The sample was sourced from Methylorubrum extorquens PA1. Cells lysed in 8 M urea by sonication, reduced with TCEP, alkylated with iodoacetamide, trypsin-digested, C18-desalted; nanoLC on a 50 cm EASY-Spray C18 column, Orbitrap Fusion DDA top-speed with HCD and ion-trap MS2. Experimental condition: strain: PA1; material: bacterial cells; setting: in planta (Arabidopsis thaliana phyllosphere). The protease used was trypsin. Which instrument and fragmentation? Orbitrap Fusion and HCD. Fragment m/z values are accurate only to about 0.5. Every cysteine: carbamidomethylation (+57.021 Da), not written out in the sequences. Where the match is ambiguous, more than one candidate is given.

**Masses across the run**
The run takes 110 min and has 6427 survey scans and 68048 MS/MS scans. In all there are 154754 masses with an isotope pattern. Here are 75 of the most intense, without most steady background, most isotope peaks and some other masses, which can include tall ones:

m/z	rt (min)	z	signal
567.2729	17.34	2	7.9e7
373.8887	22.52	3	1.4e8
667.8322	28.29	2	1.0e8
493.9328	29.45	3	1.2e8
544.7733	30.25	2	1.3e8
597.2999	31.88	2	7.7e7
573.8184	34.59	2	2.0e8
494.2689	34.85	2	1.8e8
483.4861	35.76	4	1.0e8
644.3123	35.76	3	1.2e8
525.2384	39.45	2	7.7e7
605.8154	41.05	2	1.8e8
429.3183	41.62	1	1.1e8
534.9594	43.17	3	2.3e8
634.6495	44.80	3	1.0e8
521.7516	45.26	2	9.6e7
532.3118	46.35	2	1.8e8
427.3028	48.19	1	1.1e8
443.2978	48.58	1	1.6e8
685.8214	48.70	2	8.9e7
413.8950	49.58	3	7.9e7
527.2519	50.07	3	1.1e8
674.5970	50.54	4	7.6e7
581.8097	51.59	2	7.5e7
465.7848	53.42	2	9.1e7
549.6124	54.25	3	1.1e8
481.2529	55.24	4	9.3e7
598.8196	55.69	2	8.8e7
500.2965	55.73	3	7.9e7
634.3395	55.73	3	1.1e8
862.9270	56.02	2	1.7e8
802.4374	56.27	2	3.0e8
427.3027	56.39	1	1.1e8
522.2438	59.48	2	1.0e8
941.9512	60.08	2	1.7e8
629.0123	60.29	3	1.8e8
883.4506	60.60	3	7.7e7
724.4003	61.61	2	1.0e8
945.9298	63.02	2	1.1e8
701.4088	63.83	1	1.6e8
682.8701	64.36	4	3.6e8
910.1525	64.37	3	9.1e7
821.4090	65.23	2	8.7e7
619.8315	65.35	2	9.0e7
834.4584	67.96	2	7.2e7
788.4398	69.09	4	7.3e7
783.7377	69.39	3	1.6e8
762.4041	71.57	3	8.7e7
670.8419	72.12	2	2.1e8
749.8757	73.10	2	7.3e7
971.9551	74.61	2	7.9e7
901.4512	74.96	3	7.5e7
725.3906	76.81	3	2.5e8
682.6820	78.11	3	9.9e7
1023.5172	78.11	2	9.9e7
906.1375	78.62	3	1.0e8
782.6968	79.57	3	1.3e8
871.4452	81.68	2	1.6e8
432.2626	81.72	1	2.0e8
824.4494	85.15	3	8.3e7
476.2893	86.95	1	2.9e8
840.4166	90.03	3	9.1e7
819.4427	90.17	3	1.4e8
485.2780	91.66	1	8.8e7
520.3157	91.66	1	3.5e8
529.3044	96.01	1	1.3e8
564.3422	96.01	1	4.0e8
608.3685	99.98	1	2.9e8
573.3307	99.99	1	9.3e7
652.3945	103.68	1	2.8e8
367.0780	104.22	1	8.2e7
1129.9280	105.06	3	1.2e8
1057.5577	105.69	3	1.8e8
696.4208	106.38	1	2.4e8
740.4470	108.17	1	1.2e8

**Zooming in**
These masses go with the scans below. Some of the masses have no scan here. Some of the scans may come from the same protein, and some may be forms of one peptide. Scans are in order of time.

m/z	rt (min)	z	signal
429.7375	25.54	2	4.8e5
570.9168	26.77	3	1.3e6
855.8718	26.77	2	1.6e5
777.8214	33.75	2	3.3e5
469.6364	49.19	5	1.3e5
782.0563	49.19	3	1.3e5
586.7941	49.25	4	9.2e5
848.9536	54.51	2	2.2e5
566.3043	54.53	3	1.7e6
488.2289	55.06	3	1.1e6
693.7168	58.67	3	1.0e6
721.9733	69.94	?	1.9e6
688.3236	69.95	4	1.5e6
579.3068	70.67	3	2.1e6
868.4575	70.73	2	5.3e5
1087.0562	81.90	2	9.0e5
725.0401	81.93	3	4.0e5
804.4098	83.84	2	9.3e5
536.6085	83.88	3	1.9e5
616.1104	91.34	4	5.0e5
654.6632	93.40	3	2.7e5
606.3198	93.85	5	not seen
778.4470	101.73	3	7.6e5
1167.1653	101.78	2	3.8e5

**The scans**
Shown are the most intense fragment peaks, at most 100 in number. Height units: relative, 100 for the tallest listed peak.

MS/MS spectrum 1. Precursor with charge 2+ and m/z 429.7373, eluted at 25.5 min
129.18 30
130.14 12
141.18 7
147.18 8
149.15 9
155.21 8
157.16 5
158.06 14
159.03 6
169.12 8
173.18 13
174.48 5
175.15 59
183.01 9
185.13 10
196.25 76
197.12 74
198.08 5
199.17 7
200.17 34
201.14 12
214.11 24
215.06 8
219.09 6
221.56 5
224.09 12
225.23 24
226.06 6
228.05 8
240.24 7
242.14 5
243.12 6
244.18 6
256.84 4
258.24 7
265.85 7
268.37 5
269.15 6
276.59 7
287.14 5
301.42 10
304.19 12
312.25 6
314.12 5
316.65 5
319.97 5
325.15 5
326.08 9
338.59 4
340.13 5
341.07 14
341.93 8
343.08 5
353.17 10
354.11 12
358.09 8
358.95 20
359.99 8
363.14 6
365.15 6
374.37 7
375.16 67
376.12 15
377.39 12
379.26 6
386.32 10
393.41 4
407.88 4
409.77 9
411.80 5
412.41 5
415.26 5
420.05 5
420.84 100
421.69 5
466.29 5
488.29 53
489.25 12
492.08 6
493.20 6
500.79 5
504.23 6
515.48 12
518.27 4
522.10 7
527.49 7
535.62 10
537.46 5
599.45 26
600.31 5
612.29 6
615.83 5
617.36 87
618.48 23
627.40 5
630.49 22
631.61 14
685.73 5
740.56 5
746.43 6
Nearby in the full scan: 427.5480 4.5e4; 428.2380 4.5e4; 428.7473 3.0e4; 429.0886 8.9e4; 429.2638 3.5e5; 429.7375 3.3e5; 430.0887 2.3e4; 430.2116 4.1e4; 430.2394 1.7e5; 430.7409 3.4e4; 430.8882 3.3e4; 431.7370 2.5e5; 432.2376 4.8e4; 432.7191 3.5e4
Assignments: y1-NH3 at 158.06 | y1 at 175.15 | a2 at 214.11 | b2-H2O at 224.09 | b2-NH3 at 225.23 | b2 at 242.14 | y2 at 304.19 | b3-H2O at 353.17 | b3-NH3 at 354.11 | y3-NH3 at 358.09 | y3 at 375.16 | y3 isotope at 376.12 | p-H2O++ at 420.84 | b4-H2O at 466.29 | y4 at 488.29 | y4 isotope at 489.25 | y5 at 617.36 | y5 isotope at 618.48
Candidates:
1. QIEIAER, high
Protein: Argininosuccinate synthase (argG, A0A1S1P3R3, Methylorubrum extorquens)

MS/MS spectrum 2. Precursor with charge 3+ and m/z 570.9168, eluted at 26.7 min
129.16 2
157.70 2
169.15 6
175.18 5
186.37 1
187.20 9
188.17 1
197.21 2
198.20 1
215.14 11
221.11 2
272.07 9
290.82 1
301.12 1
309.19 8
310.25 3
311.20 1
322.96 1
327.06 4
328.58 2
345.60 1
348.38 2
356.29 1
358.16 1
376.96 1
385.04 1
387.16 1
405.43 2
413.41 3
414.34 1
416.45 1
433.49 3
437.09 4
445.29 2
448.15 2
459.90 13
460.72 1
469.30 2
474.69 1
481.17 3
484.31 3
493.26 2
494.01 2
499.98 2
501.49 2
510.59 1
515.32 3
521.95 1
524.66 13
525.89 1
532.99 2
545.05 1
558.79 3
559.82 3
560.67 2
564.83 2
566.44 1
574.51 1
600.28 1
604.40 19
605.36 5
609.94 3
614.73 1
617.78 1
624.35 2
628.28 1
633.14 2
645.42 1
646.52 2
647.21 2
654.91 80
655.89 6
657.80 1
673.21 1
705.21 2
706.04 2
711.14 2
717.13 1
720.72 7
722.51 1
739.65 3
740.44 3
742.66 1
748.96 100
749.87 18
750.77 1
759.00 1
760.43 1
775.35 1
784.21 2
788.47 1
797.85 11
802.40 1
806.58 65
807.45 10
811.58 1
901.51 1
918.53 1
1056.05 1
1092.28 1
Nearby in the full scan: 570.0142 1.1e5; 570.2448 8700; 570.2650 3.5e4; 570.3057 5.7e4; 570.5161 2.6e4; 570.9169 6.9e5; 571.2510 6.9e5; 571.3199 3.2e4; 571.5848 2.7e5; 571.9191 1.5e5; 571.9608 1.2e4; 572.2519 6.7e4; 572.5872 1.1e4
Assignments: y1 at 175.18 | a2 at 187.20 | b2 at 215.14 | b3 at 272.07 | y11+++ at 437.09 | y8++ at 459.90 | y4-NH3 at 484.31 | y4 at 501.49 | y9-H2O++ at 515.32 | y9++ at 524.66 | y10++ at 604.40 | y11++ at 654.91 | y13++ at 748.96 | y14++ at 806.58
Candidates:
1. VDGMTCEGCAEAVRR, high
Protein: Heavy metal transporter (BK022_06545, A0A1S1PBE3, Methylorubrum extorquens)

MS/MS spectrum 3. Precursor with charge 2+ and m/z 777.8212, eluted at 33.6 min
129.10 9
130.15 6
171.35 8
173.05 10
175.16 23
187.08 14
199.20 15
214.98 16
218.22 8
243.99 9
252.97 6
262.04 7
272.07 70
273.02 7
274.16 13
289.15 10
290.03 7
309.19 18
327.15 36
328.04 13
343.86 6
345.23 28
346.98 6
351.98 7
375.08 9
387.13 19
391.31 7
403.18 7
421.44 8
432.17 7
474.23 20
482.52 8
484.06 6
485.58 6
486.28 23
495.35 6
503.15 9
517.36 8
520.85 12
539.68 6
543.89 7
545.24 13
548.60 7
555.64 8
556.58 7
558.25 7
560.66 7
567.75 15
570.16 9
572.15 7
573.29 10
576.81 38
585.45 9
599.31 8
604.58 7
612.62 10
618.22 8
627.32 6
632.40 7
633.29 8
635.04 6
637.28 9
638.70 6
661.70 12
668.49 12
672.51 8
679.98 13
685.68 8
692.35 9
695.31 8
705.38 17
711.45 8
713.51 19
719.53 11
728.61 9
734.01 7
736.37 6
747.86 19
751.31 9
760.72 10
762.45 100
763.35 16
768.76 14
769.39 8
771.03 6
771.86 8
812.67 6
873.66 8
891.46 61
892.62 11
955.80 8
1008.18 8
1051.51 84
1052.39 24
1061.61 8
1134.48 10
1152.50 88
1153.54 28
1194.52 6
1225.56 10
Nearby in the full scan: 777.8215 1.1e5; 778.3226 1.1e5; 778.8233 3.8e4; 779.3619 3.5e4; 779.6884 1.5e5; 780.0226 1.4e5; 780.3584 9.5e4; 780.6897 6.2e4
Compared with scan 2, this peptide measures about 156.10 Da lighter. The peaks in common include that scan's b2, b3 and y1. Shifted by that mass, divided by the ion's charge: that scan's y4 to 345.23 (y3 here), y11++ to 576.81 (y10++ here), y14++ to 728.61 (y13++ here).
Assignments: y1 at 175.16 | a2 at 187.08 | b2 at 214.98 | b3 at 272.07 | y2 at 274.16 | y3-H2O at 327.15 | y3 at 345.23 | a4 at 375.08 | b4 at 403.18 | y4 at 474.23 | b5-H2O at 486.28 | y5 at 545.24 | y10++ at 576.81 | y6 at 705.38 | y13++ at 728.61 | y7 at 762.45 | y7 isotope at 763.35 | p-H2O++ at 768.76 | y8 at 891.46 | y8 isotope at 892.62 | y9 at 1051.51 | y9 isotope at 1052.39 | y10-H2O at 1134.48 | y10 at 1152.50 | y10 isotope at 1153.54
Candidates:
1. VDGMTCEGCAEAVR, high
Protein: Heavy metal transporter (BK022_06545, A0A1S1PBE3, Methylorubrum extorquens)

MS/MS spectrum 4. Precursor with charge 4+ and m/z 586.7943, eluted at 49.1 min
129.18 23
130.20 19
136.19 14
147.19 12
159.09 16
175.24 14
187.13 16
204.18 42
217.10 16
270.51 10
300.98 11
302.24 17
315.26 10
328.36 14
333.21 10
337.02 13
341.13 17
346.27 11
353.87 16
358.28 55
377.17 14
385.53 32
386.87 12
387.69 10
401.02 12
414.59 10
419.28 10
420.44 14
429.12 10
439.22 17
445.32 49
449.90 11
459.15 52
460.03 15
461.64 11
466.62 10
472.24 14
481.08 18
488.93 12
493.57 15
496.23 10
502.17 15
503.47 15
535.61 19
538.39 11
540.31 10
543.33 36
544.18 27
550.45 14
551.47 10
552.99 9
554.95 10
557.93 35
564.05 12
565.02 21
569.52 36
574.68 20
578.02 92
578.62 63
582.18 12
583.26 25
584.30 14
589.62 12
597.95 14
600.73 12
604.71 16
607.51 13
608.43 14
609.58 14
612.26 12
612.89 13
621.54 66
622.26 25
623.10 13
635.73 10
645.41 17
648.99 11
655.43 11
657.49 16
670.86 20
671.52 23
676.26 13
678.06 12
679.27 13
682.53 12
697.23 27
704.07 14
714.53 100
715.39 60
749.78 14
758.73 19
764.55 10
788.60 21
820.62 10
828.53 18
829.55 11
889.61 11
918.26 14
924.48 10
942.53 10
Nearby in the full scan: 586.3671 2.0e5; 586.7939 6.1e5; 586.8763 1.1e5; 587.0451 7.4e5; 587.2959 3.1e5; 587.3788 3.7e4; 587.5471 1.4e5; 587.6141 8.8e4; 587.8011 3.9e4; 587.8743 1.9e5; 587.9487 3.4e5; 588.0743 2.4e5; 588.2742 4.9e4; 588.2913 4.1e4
Assignments: y1 at 147.19 | y2 at 204.18 | y3 at 333.21 | y7++ at 358.28 | y4 at 420.44 | b8++ at 459.15 | y11++ at 564.05 | y6 at 578.02 | y12++ at 621.54 | b12++ or a6 at 645.41 | y13++ at 670.86 | y14++ at 714.53 | y8 at 828.53 | y8 isotope at 829.55
Candidates:
1. DKRGESPFSVDANLLHASSEGK, high
Protein: Argininosuccinate synthase (argG, A0A1S1P3R3, Methylorubrum extorquens)

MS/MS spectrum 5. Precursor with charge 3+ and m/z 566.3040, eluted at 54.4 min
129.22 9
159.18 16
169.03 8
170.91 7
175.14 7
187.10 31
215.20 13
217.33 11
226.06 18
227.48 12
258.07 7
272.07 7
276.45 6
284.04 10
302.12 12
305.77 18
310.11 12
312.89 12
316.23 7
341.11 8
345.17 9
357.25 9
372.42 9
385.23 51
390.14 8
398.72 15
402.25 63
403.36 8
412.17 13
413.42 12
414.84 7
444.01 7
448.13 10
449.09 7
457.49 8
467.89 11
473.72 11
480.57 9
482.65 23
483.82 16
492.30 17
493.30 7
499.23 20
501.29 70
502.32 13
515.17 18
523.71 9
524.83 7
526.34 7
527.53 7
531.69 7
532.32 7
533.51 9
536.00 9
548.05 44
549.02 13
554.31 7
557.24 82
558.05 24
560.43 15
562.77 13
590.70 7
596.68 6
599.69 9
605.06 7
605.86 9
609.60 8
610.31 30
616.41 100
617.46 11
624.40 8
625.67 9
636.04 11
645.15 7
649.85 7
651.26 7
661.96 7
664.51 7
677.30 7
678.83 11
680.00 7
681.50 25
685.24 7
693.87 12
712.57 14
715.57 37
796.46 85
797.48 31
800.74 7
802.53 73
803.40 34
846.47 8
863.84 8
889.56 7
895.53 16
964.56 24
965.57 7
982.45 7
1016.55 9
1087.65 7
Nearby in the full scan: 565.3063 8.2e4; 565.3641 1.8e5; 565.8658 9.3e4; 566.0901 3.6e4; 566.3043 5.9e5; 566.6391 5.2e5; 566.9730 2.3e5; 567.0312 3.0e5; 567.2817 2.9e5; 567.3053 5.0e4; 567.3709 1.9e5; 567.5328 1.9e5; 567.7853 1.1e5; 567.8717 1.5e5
Assignments: a1 at 129.22 | y1 at 175.14 | y2-NH3 at 215.20 | b5++ at 305.77 | y3 at 345.17 | a3 at 357.25 | b3 at 385.23 | b7++ at 398.72 | y4 at 402.25 | y4 isotope at 403.36 | y5 at 501.29 | y5 isotope at 502.32 | p-H2O+++ at 560.43 | b5 at 610.31 | y6 at 616.41 | y6 isotope at 617.46 | b6 at 681.50 | y7 at 715.57 | b7 at 796.46 | b7 isotope at 797.48 | y8 at 802.53 | y8 isotope at 803.40 | b8 at 895.53 | b9-H2O at 964.56 | b9 at 982.45 | y10 at 1016.55 | y11 at 1087.65
Candidates:
1. RLDPQADVSVDVGLGR, high
Protein: Heavy metal transporter (BK022_06545, A0A1S1PBE3, Methylorubrum extorquens)

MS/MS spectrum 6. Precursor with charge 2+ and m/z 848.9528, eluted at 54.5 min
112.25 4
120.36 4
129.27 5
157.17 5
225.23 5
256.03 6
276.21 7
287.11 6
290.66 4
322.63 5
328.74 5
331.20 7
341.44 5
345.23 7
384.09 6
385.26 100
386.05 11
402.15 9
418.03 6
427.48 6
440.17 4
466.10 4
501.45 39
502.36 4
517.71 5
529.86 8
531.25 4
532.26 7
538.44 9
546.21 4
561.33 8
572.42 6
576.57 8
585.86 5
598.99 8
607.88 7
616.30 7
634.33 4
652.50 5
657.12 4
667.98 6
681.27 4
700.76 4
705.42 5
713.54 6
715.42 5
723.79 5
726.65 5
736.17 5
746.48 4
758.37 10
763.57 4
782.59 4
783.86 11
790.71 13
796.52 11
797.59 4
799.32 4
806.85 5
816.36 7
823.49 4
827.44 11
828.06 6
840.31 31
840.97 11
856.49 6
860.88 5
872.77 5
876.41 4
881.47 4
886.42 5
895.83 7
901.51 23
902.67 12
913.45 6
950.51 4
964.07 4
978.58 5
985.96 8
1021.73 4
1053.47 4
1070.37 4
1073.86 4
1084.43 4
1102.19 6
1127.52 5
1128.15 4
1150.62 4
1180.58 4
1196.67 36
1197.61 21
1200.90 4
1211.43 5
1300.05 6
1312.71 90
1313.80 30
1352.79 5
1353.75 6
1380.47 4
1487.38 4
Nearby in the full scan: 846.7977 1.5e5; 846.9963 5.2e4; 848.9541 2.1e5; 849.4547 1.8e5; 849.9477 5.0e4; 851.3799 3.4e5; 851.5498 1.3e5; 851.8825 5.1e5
Same neutral mass as scan 5, in a different charge state and at about the same time. The peaks in common include scan 5's b3, b7, y3, y4, y5, y6 and y7.
Assignments: y1-H2O at 157.17 | y3 at 345.23 | b3 at 385.26 | y4 at 402.15 | y5 at 501.45 | y5 isotope at 502.36 | b11++ at 598.99 | y6 at 616.30 | y7 at 715.42 | b7 at 796.52 | b7 isotope at 797.59 | p-H2O++ at 840.31 | y9 at 901.51 | y9 isotope at 902.67 | b11 at 1196.67 | y13 at 1312.71 | y13 isotope at 1313.80 | b13 at 1352.79
Candidates:
1. RLDPQADVSVDVGLGR, high
Protein: Heavy metal transporter (BK022_06545, A0A1S1PBE3, Methylorubrum extorquens)

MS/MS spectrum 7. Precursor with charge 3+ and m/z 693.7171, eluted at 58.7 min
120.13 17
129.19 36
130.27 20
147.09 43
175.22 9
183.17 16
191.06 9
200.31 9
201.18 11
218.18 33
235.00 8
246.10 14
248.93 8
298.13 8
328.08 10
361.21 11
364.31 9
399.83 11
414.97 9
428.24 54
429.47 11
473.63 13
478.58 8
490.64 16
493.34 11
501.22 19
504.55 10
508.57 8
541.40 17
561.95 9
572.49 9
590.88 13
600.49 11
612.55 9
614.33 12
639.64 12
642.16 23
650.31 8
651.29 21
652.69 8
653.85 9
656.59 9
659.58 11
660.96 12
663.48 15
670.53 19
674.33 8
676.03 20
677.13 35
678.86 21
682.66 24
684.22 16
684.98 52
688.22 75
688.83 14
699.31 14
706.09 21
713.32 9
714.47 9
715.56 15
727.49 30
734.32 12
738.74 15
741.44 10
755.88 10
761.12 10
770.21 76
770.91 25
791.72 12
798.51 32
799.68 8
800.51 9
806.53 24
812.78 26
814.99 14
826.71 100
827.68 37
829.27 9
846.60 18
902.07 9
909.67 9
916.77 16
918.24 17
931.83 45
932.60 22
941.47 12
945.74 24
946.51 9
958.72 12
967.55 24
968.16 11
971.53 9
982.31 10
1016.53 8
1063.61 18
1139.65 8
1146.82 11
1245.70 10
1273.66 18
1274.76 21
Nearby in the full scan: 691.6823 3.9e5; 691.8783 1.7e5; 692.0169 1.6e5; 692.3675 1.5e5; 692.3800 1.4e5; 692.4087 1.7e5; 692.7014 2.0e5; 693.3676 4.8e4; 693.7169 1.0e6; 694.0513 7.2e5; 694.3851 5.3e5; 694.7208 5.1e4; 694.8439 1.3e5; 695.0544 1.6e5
Assignments: F immonium at 120.13 | y1-H2O at 129.19 | y1 at 147.09 | y2-NH3 at 201.18 | y2 at 218.18 | b6++ at 364.31 | b7++ at 399.83 | y4 at 428.24 | b4 at 501.22 | y5 at 541.40 | b5 at 614.33 | y12++ at 677.13 | b12++ at 706.09 | b6 at 727.49 | b13++ at 770.21 | b7 at 798.51 | b7 isotope at 799.68 | y7 at 806.53 | b14++ at 826.71 | b16++ at 931.83 | b9 at 1016.53 | y9 at 1063.61 | b11 at 1273.66
Candidates:
1. SREQLIAFAEQHQIPIAK, high
Protein: Argininosuccinate synthase (argG, A0A1S1P3R3, Methylorubrum extorquens)

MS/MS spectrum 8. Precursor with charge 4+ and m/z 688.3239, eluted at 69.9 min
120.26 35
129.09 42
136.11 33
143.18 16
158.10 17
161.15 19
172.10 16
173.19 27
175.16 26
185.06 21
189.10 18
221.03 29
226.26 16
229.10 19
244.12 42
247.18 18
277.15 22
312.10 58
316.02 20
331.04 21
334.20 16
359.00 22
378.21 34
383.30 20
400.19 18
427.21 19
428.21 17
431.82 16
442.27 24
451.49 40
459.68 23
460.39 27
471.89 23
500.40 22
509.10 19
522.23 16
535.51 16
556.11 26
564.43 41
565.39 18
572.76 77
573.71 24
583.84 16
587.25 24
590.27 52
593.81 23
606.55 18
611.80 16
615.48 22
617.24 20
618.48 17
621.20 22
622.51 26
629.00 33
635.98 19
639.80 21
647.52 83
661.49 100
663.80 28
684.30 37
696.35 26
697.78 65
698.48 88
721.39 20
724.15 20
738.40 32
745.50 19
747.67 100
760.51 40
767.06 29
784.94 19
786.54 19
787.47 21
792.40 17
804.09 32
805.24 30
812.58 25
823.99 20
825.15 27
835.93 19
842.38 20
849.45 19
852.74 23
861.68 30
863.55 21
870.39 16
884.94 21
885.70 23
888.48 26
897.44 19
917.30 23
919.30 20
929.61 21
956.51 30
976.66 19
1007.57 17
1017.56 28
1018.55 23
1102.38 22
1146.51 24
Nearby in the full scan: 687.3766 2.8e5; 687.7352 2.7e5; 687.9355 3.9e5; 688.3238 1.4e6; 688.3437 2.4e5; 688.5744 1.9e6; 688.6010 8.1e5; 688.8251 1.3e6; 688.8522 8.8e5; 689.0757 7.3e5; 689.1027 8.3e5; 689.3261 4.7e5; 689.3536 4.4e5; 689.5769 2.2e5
Assignments: F immonium at 120.26 | Y immonium at 136.11 | a2 at 161.15 | y1 at 175.16 | b2 at 189.10 | y2 at 312.10 | y3 at 427.21 | b8++ at 451.49 | b10++ at 572.76 | y4 at 590.27 | y11++ at 647.52 | y5 at 661.49 | y12++ at 697.78 | y13++ at 747.67 | y6 at 760.51 | b7 at 786.54 | y14++ at 804.09 | y15++ at 861.68 | y8 at 888.48 | y9 at 1017.56 | y9 isotope at 1018.55 | y10 at 1146.51
Candidates:
1. TSPHSLYDQDLVTFEEGAVAYDHR, high
Protein: Argininosuccinate synthase (argG, A0A1S1P3R3, Methylorubrum extorquens)

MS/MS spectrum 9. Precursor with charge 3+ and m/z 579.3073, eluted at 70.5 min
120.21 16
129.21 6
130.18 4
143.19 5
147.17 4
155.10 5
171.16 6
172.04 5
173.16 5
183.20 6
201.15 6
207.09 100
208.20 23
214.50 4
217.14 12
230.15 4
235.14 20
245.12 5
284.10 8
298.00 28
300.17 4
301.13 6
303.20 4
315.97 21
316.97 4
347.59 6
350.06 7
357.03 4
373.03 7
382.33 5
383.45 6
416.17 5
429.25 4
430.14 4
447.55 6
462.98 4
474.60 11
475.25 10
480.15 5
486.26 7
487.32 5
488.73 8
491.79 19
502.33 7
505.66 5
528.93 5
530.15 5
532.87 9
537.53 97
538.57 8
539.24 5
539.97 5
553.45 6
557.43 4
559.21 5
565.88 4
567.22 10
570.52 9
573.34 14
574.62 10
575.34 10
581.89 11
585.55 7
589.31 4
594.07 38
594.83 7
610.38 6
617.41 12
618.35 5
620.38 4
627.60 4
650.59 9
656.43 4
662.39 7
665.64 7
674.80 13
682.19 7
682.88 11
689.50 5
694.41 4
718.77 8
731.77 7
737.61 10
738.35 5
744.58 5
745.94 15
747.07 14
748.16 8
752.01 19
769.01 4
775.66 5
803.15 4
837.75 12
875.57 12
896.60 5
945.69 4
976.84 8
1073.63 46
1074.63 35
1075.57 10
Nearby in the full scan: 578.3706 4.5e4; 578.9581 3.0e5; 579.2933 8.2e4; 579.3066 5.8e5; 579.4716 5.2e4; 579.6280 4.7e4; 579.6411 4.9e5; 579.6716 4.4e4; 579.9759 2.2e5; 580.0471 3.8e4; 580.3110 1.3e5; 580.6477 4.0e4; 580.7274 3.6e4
Assignments: F immonium at 120.21 | y1 at 147.17 | a2 at 207.09 | b2-H2O at 217.14 | b2 at 235.14 | y2 at 303.20 | b3 at 350.06 | y8++ at 488.73 | y9++ at 537.53 | p-H2O+++ at 573.34 | y10++ at 594.07 | y11++ at 650.59 | y6 at 744.58 | y7 at 875.57 | y9 at 1073.63 | y9 isotope at 1074.63
Candidates:
1. SFDSIIPTMAEQIRK, high
Protein: DUF2059 domain-containing protein (BK022_12715, A0A1S1P3X1, Methylorubrum extorquens)

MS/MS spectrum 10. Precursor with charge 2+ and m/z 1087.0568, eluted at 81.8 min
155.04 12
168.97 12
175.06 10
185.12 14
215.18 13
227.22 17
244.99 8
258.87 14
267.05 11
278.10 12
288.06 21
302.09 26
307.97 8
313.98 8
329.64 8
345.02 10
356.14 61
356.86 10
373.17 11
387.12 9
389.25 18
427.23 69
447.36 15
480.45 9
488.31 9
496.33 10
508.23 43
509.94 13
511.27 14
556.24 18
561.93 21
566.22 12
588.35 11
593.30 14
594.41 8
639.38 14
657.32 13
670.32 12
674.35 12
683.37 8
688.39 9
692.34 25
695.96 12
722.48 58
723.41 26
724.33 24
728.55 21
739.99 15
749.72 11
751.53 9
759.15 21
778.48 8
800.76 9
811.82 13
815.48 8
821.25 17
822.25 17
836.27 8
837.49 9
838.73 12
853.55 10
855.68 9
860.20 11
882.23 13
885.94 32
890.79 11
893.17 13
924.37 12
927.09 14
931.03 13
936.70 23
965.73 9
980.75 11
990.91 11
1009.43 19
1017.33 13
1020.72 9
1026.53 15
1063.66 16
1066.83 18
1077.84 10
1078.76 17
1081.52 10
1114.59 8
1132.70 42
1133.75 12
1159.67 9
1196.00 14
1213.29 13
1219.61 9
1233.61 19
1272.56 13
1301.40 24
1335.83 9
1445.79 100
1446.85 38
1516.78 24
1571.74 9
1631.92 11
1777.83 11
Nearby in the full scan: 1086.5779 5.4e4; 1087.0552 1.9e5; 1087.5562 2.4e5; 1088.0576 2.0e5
Assignments: y1 at 175.06 | b2 at 215.18 | b3 at 302.09 | y4 at 508.23 | b6-H2O at 639.38 | b6 at 657.32 | y6 at 722.48 | y6 isotope at 723.41 | b7 at 728.55 | y14++ at 759.15 | y7 at 821.25 | y17++ at 936.70 | y10-H2O at 1114.59 | y10 at 1132.70 | y10 isotope at 1133.75 | y11 at 1233.61 | y13 at 1445.79 | y13 isotope at 1446.85 | y14 at 1516.78
Candidates:
1. TLSPEEAPDTPTIVTIGFER, high
Protein: Argininosuccinate synthase (argG, A0A1S1P3R3, Methylorubrum extorquens)

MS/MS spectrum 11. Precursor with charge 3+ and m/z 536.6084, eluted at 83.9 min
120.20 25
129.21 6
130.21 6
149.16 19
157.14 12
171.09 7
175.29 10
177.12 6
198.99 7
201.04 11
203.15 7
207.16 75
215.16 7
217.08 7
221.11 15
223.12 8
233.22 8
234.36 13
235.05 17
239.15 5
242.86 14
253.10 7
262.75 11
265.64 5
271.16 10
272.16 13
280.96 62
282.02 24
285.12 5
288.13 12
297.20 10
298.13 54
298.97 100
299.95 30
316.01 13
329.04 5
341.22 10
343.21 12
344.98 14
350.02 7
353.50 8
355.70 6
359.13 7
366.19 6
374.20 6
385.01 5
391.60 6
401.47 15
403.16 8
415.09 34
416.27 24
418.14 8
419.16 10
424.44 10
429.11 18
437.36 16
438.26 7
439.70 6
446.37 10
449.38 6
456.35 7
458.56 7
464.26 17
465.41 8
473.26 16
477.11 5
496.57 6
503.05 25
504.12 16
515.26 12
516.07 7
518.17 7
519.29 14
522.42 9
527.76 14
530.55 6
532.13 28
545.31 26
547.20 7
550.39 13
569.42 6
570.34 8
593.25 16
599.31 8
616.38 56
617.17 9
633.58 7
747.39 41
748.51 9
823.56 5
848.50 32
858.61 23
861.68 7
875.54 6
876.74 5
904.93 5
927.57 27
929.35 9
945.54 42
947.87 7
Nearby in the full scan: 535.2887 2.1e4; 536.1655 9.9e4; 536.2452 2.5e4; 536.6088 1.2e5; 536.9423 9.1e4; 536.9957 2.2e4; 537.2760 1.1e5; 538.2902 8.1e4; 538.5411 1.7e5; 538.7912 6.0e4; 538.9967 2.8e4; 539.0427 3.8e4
Compared with scan 9, this peptide measures about 128.10 Da lighter. Recurring here: scan 9's b2. Moved by the same mass, divided by the ion's charge: scan 9's y6 to 616.38 (y5 here), y7 to 747.39 (y6 here), y9 to 945.54 (y8 here), y9++ to 473.26 (y8++ here).
Assignments: F immonium at 120.20 | y1-H2O at 157.14 | a2 at 207.16 | b2-H2O at 217.08 | b2 at 235.05 | y2-NH3 at 271.16 | y2 at 288.13 | y3 at 416.27 | b4-H2O at 419.16 | y8++ at 473.26 | y4 at 545.31 | b5 at 550.39 | y5-NH3 at 599.31 | y5 at 616.38 | y6 at 747.39 | y6 isotope at 748.51 | y7 at 848.50 | y8 at 945.54
Candidates:
1. SFDSIIPTMAEQIR, high
Protein: DUF2059 domain-containing protein (BK022_12715, A0A1S1P3X1, Methylorubrum extorquens)

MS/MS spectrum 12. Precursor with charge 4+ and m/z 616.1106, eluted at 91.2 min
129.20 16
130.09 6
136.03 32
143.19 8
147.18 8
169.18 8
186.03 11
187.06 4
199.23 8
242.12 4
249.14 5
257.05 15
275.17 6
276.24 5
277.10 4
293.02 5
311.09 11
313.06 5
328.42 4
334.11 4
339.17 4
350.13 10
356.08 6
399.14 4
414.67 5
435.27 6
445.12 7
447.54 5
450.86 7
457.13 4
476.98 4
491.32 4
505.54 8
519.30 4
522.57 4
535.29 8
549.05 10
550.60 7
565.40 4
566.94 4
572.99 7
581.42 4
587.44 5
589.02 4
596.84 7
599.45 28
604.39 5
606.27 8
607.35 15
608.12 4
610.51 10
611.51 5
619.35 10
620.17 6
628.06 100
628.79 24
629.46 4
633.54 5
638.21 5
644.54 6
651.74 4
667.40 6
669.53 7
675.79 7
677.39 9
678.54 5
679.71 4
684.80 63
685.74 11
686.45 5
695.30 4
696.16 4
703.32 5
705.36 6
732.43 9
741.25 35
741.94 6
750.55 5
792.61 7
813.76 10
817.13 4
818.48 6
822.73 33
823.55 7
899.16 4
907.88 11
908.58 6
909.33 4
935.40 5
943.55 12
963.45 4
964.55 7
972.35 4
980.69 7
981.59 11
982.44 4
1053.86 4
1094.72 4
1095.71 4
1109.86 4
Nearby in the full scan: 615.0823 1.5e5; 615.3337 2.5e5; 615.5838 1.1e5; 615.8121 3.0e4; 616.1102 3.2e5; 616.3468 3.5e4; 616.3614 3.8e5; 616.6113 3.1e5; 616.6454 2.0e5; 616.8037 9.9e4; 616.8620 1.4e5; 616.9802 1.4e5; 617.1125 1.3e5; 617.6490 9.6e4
Assignments: y1-H2O or b3++ at 129.20 | Y immonium at 136.03 | y1 at 147.18 | b2 at 186.03 | b3 at 257.05 | y2 at 275.17 | b4 at 356.08 | y9++ at 505.54 | b5 at 519.30 | y10++ or y15+++ at 549.05 | y11++ at 599.45 | y12-NH3++ or y12-H2O++ at 619.35 | y12++ at 628.06 | y6 at 669.53 | a7 at 677.39 | y13++ at 684.80 | b7 at 705.36 | y14-NH3++ or y14-H2O++ at 732.43 | y14++ at 741.25 | y15-H2O++ at 813.76 | b8 at 818.48 | y15++ at 822.73 | y17++ at 907.88 | b9 at 981.59 | b9 isotope at 982.44
Candidates:
1. ANAVYEGIYLLGTSIARPLIAKK, high
Protein: Argininosuccinate synthase (argG, A0A1S1P3R3, Methylorubrum extorquens)

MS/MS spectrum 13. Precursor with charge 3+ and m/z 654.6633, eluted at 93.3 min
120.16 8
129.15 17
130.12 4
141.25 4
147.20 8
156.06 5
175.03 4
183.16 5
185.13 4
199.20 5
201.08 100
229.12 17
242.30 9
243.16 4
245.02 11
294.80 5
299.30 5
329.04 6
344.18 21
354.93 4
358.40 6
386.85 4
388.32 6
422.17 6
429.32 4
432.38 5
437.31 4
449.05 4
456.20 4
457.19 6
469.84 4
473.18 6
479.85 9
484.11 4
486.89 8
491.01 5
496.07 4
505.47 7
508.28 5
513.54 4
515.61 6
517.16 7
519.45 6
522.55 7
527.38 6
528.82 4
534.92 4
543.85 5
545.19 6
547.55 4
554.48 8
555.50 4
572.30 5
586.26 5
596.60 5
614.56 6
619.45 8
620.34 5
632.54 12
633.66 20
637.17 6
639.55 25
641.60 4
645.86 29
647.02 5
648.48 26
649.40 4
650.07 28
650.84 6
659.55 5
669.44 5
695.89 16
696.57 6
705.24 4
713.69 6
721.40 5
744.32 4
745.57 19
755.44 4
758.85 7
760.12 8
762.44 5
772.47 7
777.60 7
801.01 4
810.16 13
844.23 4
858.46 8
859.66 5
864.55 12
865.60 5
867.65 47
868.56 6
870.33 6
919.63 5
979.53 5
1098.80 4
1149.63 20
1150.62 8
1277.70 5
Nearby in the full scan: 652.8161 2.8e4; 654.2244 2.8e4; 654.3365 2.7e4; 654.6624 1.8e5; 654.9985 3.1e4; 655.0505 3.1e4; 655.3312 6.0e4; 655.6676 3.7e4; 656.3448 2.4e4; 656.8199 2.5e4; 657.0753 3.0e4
Assignments: y1-H2O at 129.15 | y1 at 147.20 | a2 at 201.08 | b2 at 229.12 | b3 at 344.18 | y3 at 388.32 | b4 at 473.18 | b5 at 572.30 | y11++ at 639.55 | y5 at 648.48 | y5 isotope at 649.40 | y12++ at 695.89 | y13++ at 745.57 | y6 at 777.60 | y14++ at 810.16 | y15-H2O++ at 858.46 | y7 at 864.55 | y7 isotope at 865.60 | y15++ at 867.65 | y8 at 979.53 | y10 at 1149.63 | y10 isotope at 1150.62 | y11 at 1277.70
Candidates:
1. DLDEVLKGLDSEMELQK, high
Protein: DUF2059 domain-containing protein (BK022_12715, A0A1S1P3X1, Methylorubrum extorquens)

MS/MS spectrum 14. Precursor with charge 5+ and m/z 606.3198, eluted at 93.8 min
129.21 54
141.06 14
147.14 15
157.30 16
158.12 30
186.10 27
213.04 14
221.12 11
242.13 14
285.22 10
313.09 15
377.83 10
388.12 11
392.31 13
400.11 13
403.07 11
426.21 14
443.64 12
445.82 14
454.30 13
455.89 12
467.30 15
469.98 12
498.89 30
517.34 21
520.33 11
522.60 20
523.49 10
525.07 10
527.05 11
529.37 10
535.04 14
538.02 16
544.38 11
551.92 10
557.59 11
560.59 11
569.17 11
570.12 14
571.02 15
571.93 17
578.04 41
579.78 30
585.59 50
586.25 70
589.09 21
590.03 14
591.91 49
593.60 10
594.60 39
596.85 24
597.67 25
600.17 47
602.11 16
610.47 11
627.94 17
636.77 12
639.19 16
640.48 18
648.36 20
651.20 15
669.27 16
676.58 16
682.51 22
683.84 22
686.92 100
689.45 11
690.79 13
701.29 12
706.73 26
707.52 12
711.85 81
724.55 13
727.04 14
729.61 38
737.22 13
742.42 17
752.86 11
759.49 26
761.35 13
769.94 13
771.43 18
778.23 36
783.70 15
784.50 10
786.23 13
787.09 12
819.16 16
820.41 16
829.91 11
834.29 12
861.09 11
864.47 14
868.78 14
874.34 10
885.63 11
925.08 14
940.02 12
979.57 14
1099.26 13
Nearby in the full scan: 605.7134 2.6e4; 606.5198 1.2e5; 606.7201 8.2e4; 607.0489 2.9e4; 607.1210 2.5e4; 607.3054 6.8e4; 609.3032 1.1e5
Compared with scan 13, the neutral mass is about 1065.59 Da heavier. Recurring here: scan 13's y1, y3, y5, y7 and y8.
Assignments: y1-H2O at 129.21 | y1 at 147.14 | a2 at 158.12 | b2 at 186.10 | b3 at 285.22 | b7++ at 377.83 | y3 at 388.12 | b9++ at 469.98 | y4 at 517.34 | y5 at 648.36 | b14++ at 769.94 | y7 at 864.47 | b17++ at 940.02 | y8 at 979.57
Candidates:
1. NAVTRPDLAKDLDEVLKGLDSEMELQK, high
Protein: DUF2059 domain-containing protein (BK022_12715, A0A1S1P3X1, Methylorubrum extorquens)

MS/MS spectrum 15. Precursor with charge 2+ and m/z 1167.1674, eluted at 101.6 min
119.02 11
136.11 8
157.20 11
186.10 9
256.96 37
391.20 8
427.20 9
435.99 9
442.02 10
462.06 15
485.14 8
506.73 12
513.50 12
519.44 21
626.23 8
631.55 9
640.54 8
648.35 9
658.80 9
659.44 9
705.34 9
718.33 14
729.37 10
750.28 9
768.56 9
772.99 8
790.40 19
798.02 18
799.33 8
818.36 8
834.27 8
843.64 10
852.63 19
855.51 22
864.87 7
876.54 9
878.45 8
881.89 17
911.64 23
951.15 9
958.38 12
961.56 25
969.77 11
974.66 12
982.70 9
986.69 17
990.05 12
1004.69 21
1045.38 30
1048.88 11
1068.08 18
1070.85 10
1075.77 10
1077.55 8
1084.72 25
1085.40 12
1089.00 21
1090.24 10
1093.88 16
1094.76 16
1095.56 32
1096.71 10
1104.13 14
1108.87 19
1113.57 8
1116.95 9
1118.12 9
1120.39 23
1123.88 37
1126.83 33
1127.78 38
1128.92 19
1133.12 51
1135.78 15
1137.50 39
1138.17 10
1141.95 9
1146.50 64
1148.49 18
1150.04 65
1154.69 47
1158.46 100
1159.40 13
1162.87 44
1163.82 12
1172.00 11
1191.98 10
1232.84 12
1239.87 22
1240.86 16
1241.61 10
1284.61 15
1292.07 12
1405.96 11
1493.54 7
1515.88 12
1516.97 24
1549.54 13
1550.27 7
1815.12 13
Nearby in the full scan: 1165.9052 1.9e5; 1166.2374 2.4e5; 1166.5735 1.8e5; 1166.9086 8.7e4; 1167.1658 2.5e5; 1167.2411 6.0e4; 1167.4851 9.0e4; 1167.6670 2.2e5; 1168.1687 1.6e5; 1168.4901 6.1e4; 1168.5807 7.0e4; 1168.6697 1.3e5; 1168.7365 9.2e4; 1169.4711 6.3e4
Relative to scan 12, the neutral mass is about 128.09 Da lighter. The peaks in common include that scan's b2, b3, b5, b7 and b8. Shifted by that mass, divided by the ion's charge: that scan's y17++ to 843.64 (y16++ here).
Assignments: Y immonium at 136.11 | b2 at 186.10 | b3 at 256.96 | b5 at 519.44 | b6-NH3 at 631.55 | b6 at 648.35 | b7 at 705.34 | y7 at 768.56 | a8 at 790.40 | b8 at 818.36 | y16++ at 843.64 | y8-NH3 at 864.87 | y8 at 881.89 | b10-NH3 at 1077.55 | b10 at 1094.76 | y11-H2O at 1108.87 | y11 at 1126.83 | p-H2O++ at 1158.46 | y12 at 1239.87 | y12 isotope at 1240.86 | y14 at 1515.88 | y17 at 1815.12
Candidates:
1. ANAVYEGIYLLGTSIARPLIAK, high
Protein: Argininosuccinate synthase (argG, A0A1S1P3R3, Methylorubrum extorquens)

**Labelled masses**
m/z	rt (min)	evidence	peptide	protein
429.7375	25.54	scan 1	QIEIAER	argG
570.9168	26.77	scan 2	VDGMTCEGCAEAVRR	Heavy metal transporter (A0A1S1PBE3)
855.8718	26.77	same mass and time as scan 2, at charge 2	VDGMTCEGCAEAVRR	Heavy metal transporter (A0A1S1PBE3)
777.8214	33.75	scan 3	VDGMTCEGCAEAVR	Heavy metal transporter (A0A1S1PBE3)
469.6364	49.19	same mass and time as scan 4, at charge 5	DKRGESPFSVDANLLHASSEGK	argG
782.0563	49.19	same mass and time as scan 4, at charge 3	DKRGESPFSVDANLLHASSEGK	argG
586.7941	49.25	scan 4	DKRGESPFSVDANLLHASSEGK	argG
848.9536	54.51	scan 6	RLDPQADVSVDVGLGR	Heavy metal transporter (A0A1S1PBE3)
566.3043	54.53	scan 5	RLDPQADVSVDVGLGR	Heavy metal transporter (A0A1S1PBE3)
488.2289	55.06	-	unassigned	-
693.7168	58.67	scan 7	SREQLIAFAEQHQIPIAK	argG
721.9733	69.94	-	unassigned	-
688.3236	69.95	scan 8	TSPHSLYDQDLVTFEEGAVAYDHR	argG
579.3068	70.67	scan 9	SFDSIIPTMAEQIRK	DUF2059 domain-containing protein (A0A1S1P3X1)
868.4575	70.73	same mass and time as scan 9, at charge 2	SFDSIIPTMAEQIRK	DUF2059 domain-containing protein (A0A1S1P3X1)
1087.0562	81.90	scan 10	TLSPEEAPDTPTIVTIGFER	argG
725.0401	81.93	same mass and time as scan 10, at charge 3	TLSPEEAPDTPTIVTIGFER	argG
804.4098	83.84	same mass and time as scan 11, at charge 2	SFDSIIPTMAEQIR	DUF2059 domain-containing protein (A0A1S1P3X1)
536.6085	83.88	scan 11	SFDSIIPTMAEQIR	DUF2059 domain-containing protein (A0A1S1P3X1)
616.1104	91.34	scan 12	ANAVYEGIYLLGTSIARPLIAKK	argG
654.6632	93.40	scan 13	DLDEVLKGLDSEMELQK	DUF2059 domain-containing protein (A0A1S1P3X1)
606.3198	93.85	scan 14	NAVTRPDLAKDLDEVLKGLDSEMELQK	DUF2059 domain-containing protein (A0A1S1P3X1)
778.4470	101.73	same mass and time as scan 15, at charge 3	ANAVYEGIYLLGTSIARPLIAK	argG
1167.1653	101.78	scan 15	ANAVYEGIYLLGTSIARPLIAK	argG

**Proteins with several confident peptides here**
- Scans 1, 4, 7, 8, 10, 12 and 15: 7 peptides of Argininosuccinate synthase (argG, A0A1S1P3R3, Methylorubrum extorquens). These scans cover residues 88-117, 161-200, 217-236 and 366-389 of its 413 residues.
- Scans 2, 3, 5 and 6: 3 peptides of Heavy metal transporter (BK022_06545, A0A1S1PBE3, Methylorubrum extorquens). These scans cover residues 12-26 and 30-45 of its 73 residues.
- Scans 9, 11, 13 and 14: 4 peptides of DUF2059 domain-containing protein (BK022_12715, A0A1S1P3X1, Methylorubrum extorquens). These scans cover residues 80-121 of its 198 residues.